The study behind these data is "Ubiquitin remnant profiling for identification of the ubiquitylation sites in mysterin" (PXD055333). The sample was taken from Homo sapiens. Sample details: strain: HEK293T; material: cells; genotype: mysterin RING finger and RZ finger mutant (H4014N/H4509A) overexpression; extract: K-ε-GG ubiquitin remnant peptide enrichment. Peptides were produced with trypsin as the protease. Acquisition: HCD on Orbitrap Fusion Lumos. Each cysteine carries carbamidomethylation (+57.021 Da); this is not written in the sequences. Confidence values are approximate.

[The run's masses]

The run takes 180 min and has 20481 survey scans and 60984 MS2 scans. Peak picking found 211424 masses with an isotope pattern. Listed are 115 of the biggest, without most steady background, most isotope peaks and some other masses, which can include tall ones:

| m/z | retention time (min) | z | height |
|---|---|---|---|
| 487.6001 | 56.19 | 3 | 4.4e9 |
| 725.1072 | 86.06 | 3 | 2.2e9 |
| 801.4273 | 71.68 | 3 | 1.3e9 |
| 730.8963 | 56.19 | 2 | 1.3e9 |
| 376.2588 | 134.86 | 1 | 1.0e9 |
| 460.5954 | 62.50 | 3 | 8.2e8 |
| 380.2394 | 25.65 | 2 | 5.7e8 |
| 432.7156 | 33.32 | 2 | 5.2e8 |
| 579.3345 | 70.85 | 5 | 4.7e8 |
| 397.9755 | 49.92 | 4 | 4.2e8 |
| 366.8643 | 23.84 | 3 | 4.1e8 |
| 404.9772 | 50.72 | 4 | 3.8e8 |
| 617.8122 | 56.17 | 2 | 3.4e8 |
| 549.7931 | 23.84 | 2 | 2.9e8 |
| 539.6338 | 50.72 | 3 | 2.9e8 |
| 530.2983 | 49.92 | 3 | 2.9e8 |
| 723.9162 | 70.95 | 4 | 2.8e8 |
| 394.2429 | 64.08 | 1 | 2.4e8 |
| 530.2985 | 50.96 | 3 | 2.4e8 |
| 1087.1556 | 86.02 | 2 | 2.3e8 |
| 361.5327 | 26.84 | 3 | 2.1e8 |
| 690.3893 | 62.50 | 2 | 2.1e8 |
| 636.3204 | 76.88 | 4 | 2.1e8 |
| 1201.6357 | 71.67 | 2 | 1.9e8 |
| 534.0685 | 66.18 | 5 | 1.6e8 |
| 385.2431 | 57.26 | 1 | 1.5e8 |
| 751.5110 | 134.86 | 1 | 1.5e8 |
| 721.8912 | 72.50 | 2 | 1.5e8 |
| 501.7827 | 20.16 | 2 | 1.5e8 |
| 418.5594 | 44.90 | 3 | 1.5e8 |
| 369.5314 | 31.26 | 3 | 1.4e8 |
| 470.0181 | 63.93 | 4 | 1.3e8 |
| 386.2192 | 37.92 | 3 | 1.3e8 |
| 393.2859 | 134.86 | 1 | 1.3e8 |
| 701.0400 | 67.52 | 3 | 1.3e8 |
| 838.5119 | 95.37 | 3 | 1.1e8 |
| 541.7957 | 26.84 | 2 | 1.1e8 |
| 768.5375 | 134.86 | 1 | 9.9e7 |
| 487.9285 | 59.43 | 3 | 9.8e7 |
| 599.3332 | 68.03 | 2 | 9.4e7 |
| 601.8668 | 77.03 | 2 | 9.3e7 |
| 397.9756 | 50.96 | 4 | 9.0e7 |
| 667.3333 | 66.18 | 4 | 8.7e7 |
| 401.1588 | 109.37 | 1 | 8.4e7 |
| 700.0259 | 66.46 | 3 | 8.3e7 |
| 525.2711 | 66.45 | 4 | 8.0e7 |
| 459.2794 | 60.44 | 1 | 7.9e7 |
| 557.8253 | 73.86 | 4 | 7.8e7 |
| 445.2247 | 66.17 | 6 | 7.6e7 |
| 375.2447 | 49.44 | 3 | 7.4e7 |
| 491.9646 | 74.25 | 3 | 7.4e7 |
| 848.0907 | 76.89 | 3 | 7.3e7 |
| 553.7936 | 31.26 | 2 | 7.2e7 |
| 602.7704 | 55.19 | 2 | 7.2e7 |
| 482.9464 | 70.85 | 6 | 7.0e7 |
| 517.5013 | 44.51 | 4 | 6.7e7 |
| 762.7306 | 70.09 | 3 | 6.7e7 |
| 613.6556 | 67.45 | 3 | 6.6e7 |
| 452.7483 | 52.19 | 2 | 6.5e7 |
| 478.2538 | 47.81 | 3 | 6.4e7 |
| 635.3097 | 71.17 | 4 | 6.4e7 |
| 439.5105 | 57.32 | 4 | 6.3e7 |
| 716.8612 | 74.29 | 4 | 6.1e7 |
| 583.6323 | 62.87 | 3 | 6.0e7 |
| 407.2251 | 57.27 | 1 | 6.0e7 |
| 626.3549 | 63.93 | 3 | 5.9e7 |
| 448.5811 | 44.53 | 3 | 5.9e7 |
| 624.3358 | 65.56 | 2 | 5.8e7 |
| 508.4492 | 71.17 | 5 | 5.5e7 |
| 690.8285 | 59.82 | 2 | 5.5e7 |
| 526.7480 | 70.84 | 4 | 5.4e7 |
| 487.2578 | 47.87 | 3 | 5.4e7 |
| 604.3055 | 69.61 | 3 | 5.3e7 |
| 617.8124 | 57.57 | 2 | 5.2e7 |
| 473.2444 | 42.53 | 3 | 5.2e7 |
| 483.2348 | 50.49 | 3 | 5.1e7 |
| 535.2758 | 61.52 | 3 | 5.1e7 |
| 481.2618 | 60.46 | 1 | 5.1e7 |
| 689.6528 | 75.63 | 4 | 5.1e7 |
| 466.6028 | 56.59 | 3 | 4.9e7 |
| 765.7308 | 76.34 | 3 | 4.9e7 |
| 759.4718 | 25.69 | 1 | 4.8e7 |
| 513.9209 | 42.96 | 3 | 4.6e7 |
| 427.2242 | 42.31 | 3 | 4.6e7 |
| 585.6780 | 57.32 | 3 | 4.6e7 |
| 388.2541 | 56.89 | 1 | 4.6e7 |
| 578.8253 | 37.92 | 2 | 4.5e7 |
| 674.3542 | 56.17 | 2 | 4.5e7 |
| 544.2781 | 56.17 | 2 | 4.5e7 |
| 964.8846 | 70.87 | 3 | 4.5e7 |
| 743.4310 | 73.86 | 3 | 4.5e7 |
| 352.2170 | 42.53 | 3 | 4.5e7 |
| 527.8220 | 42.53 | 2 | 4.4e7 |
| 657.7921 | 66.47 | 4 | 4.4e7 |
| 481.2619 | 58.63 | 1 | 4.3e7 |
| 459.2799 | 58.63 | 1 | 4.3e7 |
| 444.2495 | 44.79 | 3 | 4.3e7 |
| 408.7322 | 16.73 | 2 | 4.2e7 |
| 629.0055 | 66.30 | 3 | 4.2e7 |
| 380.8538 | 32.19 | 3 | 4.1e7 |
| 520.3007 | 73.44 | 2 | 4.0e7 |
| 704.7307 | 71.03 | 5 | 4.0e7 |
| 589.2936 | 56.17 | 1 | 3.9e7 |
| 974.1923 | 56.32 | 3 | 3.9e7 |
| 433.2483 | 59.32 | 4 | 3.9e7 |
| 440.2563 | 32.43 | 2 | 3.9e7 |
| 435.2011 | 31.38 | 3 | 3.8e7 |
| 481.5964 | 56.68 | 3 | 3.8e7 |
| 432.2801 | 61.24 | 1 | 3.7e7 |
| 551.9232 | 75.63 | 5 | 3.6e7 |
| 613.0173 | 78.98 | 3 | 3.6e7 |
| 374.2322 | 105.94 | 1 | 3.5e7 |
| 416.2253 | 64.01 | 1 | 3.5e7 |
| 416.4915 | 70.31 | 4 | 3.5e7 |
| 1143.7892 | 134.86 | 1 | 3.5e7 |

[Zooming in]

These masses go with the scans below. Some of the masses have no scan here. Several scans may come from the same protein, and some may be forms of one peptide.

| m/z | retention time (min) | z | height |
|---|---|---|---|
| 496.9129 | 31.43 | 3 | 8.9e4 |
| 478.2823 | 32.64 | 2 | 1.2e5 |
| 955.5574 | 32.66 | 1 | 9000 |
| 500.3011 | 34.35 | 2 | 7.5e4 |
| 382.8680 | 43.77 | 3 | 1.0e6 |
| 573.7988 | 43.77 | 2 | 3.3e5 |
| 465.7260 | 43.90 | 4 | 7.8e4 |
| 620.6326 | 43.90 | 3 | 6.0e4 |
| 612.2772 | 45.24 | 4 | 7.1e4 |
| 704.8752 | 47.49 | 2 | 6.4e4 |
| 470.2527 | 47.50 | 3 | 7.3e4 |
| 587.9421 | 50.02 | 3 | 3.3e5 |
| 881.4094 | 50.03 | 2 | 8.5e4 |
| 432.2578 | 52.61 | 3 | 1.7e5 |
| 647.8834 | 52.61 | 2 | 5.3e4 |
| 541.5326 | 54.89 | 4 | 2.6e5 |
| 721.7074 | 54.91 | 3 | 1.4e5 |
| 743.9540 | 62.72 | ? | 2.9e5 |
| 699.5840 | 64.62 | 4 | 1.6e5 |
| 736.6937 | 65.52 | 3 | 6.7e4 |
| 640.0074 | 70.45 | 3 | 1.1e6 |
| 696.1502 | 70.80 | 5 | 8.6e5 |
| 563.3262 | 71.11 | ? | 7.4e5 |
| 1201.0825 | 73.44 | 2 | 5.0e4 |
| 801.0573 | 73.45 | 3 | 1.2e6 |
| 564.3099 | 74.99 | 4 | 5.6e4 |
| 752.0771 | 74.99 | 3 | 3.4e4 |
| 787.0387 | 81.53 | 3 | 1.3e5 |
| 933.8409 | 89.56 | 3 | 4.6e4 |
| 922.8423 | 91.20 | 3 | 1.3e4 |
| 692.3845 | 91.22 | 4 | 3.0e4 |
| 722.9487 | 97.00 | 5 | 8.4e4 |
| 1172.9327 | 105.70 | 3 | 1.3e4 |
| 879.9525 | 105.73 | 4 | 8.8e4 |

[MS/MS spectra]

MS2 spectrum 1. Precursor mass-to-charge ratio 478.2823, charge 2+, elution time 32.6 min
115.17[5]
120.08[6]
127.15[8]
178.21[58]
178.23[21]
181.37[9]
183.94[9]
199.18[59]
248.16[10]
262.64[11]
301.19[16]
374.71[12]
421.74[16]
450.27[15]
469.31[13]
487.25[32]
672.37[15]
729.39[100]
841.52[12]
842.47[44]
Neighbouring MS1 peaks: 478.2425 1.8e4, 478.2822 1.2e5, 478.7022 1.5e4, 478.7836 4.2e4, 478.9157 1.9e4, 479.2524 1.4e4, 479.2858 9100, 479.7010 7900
Marked peaks: a2 = 199.18; y3 = 301.19; y7++ = 421.74; b3 = 469.31; y5 = 487.25; y6 = 729.39; y7 = 842.47
Sequences that fit:
1. LLK(+114.04)GEGPK (prob. 99%)

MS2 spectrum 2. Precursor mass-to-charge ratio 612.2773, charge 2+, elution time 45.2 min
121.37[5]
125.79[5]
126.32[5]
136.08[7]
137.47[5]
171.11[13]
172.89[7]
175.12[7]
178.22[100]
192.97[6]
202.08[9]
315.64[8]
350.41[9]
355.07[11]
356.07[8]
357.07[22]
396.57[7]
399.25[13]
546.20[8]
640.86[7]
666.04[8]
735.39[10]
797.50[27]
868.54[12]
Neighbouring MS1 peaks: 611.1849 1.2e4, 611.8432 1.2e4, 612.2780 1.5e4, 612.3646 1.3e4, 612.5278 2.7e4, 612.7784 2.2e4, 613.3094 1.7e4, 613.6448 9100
Marked peaks: none made
Sequences that fit: no reliable match

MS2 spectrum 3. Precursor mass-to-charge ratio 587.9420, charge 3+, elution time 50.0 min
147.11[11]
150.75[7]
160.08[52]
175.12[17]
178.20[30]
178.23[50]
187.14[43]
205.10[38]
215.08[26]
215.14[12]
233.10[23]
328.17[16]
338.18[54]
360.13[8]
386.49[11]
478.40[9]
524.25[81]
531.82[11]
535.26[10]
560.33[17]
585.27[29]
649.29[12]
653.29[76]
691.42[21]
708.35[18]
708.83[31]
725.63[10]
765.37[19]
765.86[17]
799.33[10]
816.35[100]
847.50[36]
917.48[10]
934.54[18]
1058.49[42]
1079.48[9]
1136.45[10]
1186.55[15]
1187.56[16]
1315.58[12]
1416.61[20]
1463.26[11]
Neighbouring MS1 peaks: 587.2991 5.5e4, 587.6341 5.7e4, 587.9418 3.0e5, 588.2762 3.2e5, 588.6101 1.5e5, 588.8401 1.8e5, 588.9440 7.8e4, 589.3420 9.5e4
Marked peaks: y1 = 175.12; internal-TI-CO = 187.14; a2 = 205.10; b2-H2O = 215.08; internal-TI = 215.14; b2 = 233.10; b3-H2O = 328.17; y2 = 338.18; y4 = 524.25; y8-NH3++ = 585.27; y9-H2O++ = 649.29; y5 = 653.29; y10++ = 708.83; y11++ = 765.37; y6-NH3 = 799.33; y6 = 816.35; y7 = 1058.49; y8 = 1186.55; y8 isotope = 1187.56; y9 = 1315.58
Sequences that fit:
1. MTITEQK(+114.04)YEGEYR (prob. 99%)

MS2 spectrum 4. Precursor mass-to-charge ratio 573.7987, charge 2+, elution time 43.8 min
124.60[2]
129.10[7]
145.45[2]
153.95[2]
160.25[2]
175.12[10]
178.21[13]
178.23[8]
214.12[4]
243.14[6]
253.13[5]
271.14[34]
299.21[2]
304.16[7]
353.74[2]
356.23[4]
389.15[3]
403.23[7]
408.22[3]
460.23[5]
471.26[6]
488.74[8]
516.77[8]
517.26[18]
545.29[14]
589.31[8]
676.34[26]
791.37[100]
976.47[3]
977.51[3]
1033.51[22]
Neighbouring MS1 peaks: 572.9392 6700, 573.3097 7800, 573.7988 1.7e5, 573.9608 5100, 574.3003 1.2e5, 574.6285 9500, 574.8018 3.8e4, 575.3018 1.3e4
Marked peaks: y1 = 175.12; y2 = 304.16; b2 = 356.23; internal-DSW = 389.15; y3 = 403.23; b3 = 471.26; y7++ = 517.26; y4 = 589.31; y5 = 676.34; y6 = 791.37; y7 = 1033.51
Sequences that fit:
1. LK(+114.04)DSWVER (prob. 99%)

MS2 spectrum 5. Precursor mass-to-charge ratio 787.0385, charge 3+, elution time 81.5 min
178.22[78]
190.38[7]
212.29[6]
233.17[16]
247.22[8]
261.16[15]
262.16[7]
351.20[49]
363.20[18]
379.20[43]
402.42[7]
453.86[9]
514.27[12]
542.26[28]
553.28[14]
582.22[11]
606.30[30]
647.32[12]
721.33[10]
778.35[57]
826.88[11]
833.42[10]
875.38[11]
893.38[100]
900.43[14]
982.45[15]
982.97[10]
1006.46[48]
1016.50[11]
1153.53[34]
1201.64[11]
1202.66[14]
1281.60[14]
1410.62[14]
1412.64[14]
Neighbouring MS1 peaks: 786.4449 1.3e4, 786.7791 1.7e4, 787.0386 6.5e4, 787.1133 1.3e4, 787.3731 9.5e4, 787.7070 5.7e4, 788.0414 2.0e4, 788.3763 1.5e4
Marked peaks: internal-FL-CO = 233.17; internal-FL = 261.16; y3 = 363.20; b4-H2O = 379.20; b5-H2O = 542.26; internal-YFK(+114.04) = 553.28; y5 = 606.30; y6 = 721.33; y7 = 778.35; y13++ = 826.88; y8-H2O = 875.38; y8 = 893.38; y14++ = 900.43; y9 = 1006.46; y10 = 1153.53; y11 = 1281.60; y12 = 1410.62
Sequences that fit:
1. EPAVYFK(+114.04)EQFLDGDGWTSR (prob. 99%)

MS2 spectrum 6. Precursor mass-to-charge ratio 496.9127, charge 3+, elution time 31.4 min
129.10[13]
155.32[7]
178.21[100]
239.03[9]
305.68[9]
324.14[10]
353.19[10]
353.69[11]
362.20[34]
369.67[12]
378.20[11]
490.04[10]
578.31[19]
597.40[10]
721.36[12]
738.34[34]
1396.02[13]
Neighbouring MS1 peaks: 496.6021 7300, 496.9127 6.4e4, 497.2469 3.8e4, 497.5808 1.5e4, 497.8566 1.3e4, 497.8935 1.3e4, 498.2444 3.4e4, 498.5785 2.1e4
Marked peaks: y1-H2O = 129.10; y7++ = 369.67; y4 = 378.20; y6 = 578.31; y7 = 738.34
Sequences that fit:
1. GHK(+114.04)NTVCSLSSGK (prob. 90%)

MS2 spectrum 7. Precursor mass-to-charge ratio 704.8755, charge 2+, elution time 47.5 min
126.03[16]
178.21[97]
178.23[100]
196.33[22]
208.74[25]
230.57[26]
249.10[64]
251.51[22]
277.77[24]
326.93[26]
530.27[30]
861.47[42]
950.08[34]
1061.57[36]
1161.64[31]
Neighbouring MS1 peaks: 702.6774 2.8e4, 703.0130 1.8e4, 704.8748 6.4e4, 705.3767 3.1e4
Marked peaks: b2 = 249.10; b5-H2O = 530.27; y6 = 861.47; y8 = 1061.57
Sequences that fit:
1. (-17.03)-QHVSIIEK(+114.04)ETK (prob. 55%)
2. (-17.03)-QHVSIIEKETK(+114.04) (prob. 30%)
The doubt is over which residue is modified.

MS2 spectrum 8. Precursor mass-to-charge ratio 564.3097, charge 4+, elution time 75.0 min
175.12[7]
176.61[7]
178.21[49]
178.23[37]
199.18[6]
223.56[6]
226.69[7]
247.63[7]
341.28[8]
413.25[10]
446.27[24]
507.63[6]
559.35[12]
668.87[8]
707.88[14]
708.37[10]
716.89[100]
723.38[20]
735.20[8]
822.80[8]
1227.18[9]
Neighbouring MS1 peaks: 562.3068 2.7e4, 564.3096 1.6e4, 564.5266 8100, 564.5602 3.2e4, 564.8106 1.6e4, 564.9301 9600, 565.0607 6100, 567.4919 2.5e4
Marked peaks: y1 = 175.12; b3 = 413.25; y4 = 446.27; y5 = 559.35; y12-H2O++ = 707.88; y12-NH3++ = 708.37; y12++ = 716.89; b5 = 723.38
Sequences that fit:
1. GK(+114.04)LFYVPQRPYMTLGTLR (prob. 90%)

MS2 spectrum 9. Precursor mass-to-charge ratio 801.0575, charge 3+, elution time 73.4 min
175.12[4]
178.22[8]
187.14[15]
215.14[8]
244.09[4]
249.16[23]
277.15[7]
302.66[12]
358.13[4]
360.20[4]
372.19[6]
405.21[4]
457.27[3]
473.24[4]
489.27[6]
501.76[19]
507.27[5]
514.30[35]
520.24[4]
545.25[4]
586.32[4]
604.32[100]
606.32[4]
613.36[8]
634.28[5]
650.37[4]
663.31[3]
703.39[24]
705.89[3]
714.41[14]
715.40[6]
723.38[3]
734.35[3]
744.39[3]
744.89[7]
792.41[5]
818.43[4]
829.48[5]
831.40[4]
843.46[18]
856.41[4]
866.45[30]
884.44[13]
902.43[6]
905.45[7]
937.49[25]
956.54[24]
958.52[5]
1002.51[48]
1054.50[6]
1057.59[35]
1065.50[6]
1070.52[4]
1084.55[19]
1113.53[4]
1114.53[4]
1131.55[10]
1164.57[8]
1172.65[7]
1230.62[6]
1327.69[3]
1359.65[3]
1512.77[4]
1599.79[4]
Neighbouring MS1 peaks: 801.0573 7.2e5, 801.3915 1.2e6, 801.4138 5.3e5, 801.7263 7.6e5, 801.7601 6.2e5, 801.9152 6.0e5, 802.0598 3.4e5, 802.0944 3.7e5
Marked peaks: y1 = 175.12; internal-QD = 244.09; a2 = 249.16; b2 = 277.15; y6++ = 302.66; internal-QDN = 358.13; y4 = 360.20; internal-EK(+114.04) = 372.19; b3 = 405.21; y5 = 507.27; b4 = 520.24; y6 = 604.32; b5 = 634.28; y7 = 703.39; y8 = 866.45; y16++ = 884.44; y9 = 937.49; y19-NH3++ = 1054.50; y10 = 1084.55; y13 = 1512.77; y14 = 1599.79
Sequences that fit:
1. YLQDNPASGEK(+114.04)FAYVPFGAGR (prob. 99%)

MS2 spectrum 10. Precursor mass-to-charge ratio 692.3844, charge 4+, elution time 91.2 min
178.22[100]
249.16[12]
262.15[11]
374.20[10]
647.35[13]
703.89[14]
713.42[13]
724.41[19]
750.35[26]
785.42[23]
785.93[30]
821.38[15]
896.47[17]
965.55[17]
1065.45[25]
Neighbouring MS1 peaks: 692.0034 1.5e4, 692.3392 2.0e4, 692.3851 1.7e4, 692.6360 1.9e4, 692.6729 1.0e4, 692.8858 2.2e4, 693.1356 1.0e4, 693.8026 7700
Marked peaks: y11++ = 647.35; y12++ = 703.89; b7 = 713.42; y6 = 724.41; y13++ = 785.42; b13-H2O++ = 785.93; y8 = 965.55
Sequences that fit:
1. KGISDLVLK(+114.04)EYLDNVQLGHILER (prob. 85%)

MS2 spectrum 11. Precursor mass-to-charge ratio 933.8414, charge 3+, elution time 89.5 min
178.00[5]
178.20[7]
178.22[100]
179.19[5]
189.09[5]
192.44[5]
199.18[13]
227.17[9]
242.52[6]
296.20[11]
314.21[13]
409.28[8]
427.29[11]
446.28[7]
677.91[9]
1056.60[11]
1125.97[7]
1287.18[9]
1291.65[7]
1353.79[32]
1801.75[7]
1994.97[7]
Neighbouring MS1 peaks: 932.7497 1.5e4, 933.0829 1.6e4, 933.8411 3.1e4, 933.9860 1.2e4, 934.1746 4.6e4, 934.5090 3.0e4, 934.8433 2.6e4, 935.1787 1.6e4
Marked peaks: a2 = 199.18; b2 = 227.17; b3-H2O = 296.20; b3 = 314.21; b4-H2O = 409.28; b4 = 427.29; y3 = 446.28; y21++ = 1287.18; y11 = 1353.79
Sequences that fit:
1. ILSLICNSSSEK(+114.04)PTVQQLQILWK (prob. 90%)

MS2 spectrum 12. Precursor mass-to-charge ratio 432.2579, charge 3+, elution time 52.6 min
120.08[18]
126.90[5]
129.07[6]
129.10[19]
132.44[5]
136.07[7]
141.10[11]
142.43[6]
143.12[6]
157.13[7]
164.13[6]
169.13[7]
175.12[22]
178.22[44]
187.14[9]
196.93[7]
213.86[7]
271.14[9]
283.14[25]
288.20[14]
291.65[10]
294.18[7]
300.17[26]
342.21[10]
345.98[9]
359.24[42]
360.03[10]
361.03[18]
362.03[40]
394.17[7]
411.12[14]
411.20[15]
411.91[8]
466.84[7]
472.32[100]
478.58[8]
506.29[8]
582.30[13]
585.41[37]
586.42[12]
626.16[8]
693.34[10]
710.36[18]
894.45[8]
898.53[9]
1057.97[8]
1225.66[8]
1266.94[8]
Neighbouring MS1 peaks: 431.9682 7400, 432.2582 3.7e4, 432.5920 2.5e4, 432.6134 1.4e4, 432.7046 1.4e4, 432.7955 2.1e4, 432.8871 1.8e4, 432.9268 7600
Marked peaks: y1 = 175.12; b2-NH3 = 283.14; y2 = 288.20; b5++ = 291.65; b2 = 300.17; y3-NH3 = 342.21; y3 = 359.24; internal-PANQ = 411.20; y4 = 472.32; b5 = 582.30; y5 = 585.41; b6-NH3 = 693.34; b6 = 710.36; y8 = 898.53
Sequences that fit:
1. GK(+114.04)PANQLLALR (prob. 99%)

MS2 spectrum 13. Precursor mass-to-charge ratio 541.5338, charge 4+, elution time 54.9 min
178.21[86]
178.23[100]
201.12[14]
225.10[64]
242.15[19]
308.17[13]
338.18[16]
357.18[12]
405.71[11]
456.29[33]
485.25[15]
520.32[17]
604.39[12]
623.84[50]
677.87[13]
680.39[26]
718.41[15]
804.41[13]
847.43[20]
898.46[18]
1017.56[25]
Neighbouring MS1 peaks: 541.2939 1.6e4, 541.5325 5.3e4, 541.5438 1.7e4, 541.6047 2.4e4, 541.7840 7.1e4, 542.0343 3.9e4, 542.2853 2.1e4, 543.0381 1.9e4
Marked peaks: b2 = 242.15; b3 = 357.18; y11++ = 623.84; y12++ = 680.39; y7 = 718.41; y15++ = 847.43; y9 = 1017.56
Sequences that fit:
1. LQDLSSCITQGK(+114.04)DAAVSKK (prob. 85%)

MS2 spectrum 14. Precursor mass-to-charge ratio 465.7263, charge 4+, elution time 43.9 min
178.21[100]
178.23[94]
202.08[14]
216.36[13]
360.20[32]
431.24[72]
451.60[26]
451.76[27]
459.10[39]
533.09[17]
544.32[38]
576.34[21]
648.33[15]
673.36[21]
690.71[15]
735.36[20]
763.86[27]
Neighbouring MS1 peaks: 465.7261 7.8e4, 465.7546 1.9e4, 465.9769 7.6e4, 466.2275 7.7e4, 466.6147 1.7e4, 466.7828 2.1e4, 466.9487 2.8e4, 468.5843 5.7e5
Marked peaks: y3 = 360.20; y4 = 431.24; y5 = 544.32; y10++ = 648.33; y6 = 673.36; y12++ = 763.86
Sequences that fit:
1. YGICAHENK(+114.04)ELANAR (prob. 90%)

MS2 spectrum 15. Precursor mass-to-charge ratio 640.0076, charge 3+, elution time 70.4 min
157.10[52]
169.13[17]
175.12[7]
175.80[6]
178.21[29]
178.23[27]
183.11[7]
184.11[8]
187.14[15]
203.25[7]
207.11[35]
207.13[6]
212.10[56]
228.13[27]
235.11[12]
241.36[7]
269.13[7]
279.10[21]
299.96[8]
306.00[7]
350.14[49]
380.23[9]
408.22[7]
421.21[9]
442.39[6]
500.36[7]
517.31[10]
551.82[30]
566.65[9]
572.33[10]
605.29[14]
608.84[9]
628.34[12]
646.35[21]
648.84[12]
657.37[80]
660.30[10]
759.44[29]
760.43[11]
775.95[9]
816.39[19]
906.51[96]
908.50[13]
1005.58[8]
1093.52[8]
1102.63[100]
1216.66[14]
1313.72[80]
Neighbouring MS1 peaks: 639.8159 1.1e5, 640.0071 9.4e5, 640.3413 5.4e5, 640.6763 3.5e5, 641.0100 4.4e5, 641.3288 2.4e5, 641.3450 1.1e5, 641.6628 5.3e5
Marked peaks: b2 = 157.10; internal-PN-CO = 184.11; internal-AY-CO = 207.11; internal-PN = 212.10; b3 = 228.13; internal-AY = 235.11; internal-YD = 279.10; internal-AYD = 350.14; internal-VPNP = 408.22; y3 = 517.31; y8++ = 551.82; b6 = 605.29; y9++ = 608.84; y4-H2O = 628.34; y4 = 646.35; y10-NH3++ = 648.84; y10++ = 657.37; y5 = 759.44; b8 = 816.39; y6 = 906.51; y7 = 1005.58; y8 = 1102.63; y9 = 1216.66; y10 = 1313.72
Sequences that fit:
1. GVAYDVPNPVFLEQK(+114.04)K (prob. 95%)

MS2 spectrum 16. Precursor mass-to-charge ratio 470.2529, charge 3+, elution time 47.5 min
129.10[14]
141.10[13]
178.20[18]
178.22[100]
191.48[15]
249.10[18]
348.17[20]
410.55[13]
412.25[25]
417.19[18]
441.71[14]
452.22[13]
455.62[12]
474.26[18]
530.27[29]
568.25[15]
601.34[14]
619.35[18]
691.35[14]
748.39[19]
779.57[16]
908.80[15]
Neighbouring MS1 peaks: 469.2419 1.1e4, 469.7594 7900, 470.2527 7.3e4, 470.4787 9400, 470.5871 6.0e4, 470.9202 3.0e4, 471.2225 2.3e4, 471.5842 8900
Marked peaks: y1-H2O = 129.10; b2 = 249.10; b3 = 348.17; b4-H2O = 417.19; b5-H2O = 530.27; y4 = 619.35; y5 = 748.39
Sequences that fit:
1. (-17.03)-QHVSIIEK(+114.04)ETK (prob. 85%)

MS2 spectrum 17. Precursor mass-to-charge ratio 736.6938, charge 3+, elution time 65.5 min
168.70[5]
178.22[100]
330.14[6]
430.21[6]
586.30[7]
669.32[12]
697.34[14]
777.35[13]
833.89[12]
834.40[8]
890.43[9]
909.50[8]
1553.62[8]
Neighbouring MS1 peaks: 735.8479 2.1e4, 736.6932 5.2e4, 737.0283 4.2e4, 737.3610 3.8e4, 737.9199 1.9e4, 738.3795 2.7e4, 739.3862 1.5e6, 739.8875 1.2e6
Marked peaks: b4 = 330.14; y12++ = 697.34; y13++ = 777.35; y14++ = 833.89; y15++ = 890.43
Sequences that fit:
1. SGANVLICGPNGCGK(+114.04)SSLFR (prob. 90%)

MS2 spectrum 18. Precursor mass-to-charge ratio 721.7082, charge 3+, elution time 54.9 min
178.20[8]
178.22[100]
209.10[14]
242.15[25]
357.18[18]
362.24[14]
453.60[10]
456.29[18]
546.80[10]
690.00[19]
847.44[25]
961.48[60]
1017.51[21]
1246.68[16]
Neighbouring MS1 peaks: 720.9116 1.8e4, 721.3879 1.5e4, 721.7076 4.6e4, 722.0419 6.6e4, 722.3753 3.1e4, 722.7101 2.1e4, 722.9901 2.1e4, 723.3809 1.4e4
Same neutral mass as scan 13, in a different charge state and at about the same time. Shared peaks include that scan's b2, b3 and y15++.
Marked peaks: b2 = 242.15; b3 = 357.18; y3 = 362.24; y15++ = 847.44; y17++ = 961.48; y11 = 1246.68
Sequences that fit:
1. LQDLSSCITQGK(+114.04)DAAVSKK (prob. 75%)
2. LQDLSSCITQGKDAAVSK(+114.04)K (prob. 10%)
The doubt is over which residue is modified.

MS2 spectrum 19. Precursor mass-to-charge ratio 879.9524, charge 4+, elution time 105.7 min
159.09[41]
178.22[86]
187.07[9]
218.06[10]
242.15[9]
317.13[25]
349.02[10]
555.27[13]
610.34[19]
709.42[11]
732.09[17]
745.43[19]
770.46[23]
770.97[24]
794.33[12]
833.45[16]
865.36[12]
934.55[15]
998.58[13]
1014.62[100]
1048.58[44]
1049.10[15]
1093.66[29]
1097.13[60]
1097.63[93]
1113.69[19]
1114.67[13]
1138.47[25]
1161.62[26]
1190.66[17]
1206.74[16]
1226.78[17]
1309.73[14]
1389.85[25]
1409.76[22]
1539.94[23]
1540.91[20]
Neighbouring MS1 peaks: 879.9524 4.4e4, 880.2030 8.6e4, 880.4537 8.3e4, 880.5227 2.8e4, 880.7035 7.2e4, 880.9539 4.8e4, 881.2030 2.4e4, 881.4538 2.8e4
Marked peaks: W immonium = 159.09; b2 = 218.06; b3 = 317.13; y5 = 610.34; y6 = 709.42; y14++ = 770.46; y14++ isotope = 770.97; b7 = 794.33; b8 = 865.36; y10 = 1093.66; y20++ = 1097.13; y20++ isotope = 1097.63; b11 = 1138.47; y11 = 1206.74; y26-H2O++ = 1409.76; y14 = 1539.94
Sequences that fit:
1. CGVFGCIASGEWPTQLDVPHVITLGLVGLQHR (prob. 90%)

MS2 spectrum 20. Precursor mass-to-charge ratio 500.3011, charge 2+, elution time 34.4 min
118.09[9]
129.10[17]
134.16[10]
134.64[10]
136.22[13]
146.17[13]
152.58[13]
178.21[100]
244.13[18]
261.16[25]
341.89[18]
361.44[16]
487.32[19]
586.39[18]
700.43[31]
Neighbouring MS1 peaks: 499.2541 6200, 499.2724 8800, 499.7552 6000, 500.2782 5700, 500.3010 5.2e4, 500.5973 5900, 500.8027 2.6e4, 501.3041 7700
Marked peaks: y1-H2O = 129.10; y2-NH3 = 244.13; y2 = 261.16; y4 = 487.32; y5 = 586.39; y6 = 700.43
Sequences that fit:
1. GK(+114.04)NVLINK (prob. 99%)

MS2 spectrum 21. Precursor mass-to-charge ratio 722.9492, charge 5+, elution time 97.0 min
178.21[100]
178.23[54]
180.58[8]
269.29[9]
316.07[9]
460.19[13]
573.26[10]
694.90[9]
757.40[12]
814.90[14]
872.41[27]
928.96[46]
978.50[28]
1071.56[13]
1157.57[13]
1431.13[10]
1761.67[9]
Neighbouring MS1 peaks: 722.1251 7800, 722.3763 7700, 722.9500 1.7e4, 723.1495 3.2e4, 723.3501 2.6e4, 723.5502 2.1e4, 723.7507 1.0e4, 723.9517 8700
Marked peaks: b4 = 460.19; b5 = 573.26; y11++ = 757.40; y12++ = 814.90; y13++ = 872.41; y14++ = 928.96; y15++ = 978.50; y7 = 1071.56; y18++ = 1157.57
Sequences that fit:
1. IEGCIIGFDEYMNLVLDDAEEIHSK(+114.04)TK(+114.04)SR (prob. 35%)

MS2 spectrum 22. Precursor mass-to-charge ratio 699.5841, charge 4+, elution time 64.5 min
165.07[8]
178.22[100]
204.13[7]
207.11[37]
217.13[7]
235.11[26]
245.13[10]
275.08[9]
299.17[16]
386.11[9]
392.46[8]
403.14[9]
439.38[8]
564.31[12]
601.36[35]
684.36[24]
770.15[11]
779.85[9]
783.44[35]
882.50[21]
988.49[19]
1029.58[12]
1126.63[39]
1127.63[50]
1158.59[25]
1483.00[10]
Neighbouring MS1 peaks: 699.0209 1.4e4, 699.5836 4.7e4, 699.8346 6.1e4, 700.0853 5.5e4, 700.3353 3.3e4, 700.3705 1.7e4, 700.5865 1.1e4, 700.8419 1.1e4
Marked peaks: y2 = 204.13; a2 = 207.11; b2 = 235.11; internal-NCQ = 403.14; y6 = 684.36; y7 = 783.44; y8 = 882.50; y9 = 1029.58; y10 = 1126.63; y10 isotope = 1127.63
Sequences that fit:
1. YATTGK(+114.04)CELENCQPFVVETLHGK (prob. 90%)

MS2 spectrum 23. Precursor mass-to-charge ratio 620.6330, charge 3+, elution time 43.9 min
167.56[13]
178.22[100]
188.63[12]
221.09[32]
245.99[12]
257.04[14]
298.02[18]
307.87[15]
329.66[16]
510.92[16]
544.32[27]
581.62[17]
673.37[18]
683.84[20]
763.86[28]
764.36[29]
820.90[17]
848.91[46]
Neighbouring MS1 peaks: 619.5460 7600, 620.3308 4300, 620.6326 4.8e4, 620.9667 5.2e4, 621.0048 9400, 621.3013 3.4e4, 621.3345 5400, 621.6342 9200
Same neutral mass as scan 14, at another charge and at about the same time. Recurring here: that scan's y5, y6 and y12++.
Marked peaks: b2 = 221.09; y5 = 544.32; y6 = 673.37; y11++ = 683.84; y12++ = 763.86; y12++ isotope = 764.36; y14++ = 848.91
Sequences that fit:
1. YGICAHENK(+114.04)ELANAR (prob. 90%)

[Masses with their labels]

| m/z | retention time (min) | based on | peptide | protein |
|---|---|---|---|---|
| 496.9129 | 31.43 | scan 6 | GHK(+114.04)NTVCSLSSGK | PLAA |
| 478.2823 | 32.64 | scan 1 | LLK(+114.04)GEGPK | CRABP2 |
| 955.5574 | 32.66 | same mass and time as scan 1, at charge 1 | LLK(+114.04)GEGPK | CRABP2 |
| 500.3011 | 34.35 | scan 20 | GK(+114.04)NVLINK | CALR |
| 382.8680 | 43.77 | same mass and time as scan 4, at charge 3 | LK(+114.04)DSWVER | CYP51A1 |
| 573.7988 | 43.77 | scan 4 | LK(+114.04)DSWVER | CYP51A1 |
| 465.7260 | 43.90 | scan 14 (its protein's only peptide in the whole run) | YGICAHENK(+114.04)ELANAR | ZDHHC13 (rests on one peptide) |
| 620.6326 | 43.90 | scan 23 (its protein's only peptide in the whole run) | YGICAHENK(+114.04)ELANAR | ZDHHC13 (rests on one peptide) |
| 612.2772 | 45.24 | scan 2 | unlabelled | - |
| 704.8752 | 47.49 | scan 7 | (-17.03)-QHVSIIEK(+114.04)ETK (site uncertain) | CYP51A1 |
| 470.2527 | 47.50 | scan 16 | (-17.03)-QHVSIIEK(+114.04)ETK | CYP51A1 |
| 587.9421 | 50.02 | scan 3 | MTITEQK(+114.04)YEGEYR | ABCD3 |
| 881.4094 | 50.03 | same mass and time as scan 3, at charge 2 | MTITEQK(+114.04)YEGEYR | ABCD3 |
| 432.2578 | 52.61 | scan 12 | GK(+114.04)PANQLLALR | PLAA |
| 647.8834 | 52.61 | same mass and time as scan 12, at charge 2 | GK(+114.04)PANQLLALR | PLAA |
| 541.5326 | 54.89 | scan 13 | LQDLSSCITQGK(+114.04)DAAVSKK | PML |
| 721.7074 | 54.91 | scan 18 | LQDLSSCITQGK(+114.04)DAAVSKK (site uncertain) | PML |
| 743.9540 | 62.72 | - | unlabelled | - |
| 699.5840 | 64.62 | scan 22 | YATTGK(+114.04)CELENCQPFVVETLHGK | PPAT |
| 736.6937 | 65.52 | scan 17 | SGANVLICGPNGCGK(+114.04)SSLFR | ABCD3 |
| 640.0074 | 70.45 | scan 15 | GVAYDVPNPVFLEQK(+114.04)K | CYP51A1 |
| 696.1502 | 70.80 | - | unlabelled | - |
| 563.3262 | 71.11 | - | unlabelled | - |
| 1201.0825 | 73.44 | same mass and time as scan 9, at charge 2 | YLQDNPASGEK(+114.04)FAYVPFGAGR | CYP51A1 |
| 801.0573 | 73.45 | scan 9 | YLQDNPASGEK(+114.04)FAYVPFGAGR | CYP51A1 |
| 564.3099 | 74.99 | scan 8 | GK(+114.04)LFYVPQRPYMTLGTLR | ABCD3 |
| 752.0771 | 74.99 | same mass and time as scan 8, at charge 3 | GK(+114.04)LFYVPQRPYMTLGTLR | ABCD3 |
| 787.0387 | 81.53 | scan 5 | EPAVYFK(+114.04)EQFLDGDGWTSR | CALR |
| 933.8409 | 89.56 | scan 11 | ILSLICNSSSEK(+114.04)PTVQQLQILWK | PLAA |
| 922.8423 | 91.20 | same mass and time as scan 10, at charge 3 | KGISDLVLK(+114.04)EYLDNVQLGHILER | ABCD3 |
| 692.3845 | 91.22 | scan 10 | KGISDLVLK(+114.04)EYLDNVQLGHILER | ABCD3 |
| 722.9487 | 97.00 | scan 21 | IEGCIIGFDEYMNLVLDDAEEIHSK(+114.04)TK(+114.04)SR (only a guess) | SNRPE, if the peptide is right |
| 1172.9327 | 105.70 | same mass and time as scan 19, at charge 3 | CGVFGCIASGEWPTQLDVPHVITLGLVGLQHR | PPAT |
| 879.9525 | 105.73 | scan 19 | CGVFGCIASGEWPTQLDVPHVITLGLVGLQHR | PPAT |

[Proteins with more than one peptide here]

- Scans 3, 8, 10 and 17: 4 peptides of ATP-binding cassette sub-family D member 3 (ABCD3, P28288). These scans cover residues 254-266, 465-484, 503-520 and 535-557 of its 659 residues.
- Scans 4, 7, 9, 15 and 16: 4 peptides of Lanosterol 14-alpha demethylase (CYP51A1, Q16850). These scans cover residues 148-163, 176-186, 417-424 and 432-452 of its 509 residues.
- Scans 5 and 20: 2 peptides of Calreticulin (CALR, P27797). These scans cover residues 18-36 and 152-159 of its 417 residues.
- Scans 6, 11 and 12: 3 peptides of Phospholipase A-2-activating protein (PLAA, Q9Y263). These scans cover residues 110-122, 579-601 and 651-661 of its 795 residues.
- Scans 19 and 22: 2 peptides of Amidophosphoribosyltransferase (PPAT, Q06203). These scans cover residues 12-43 and 94-116 of its 517 residues.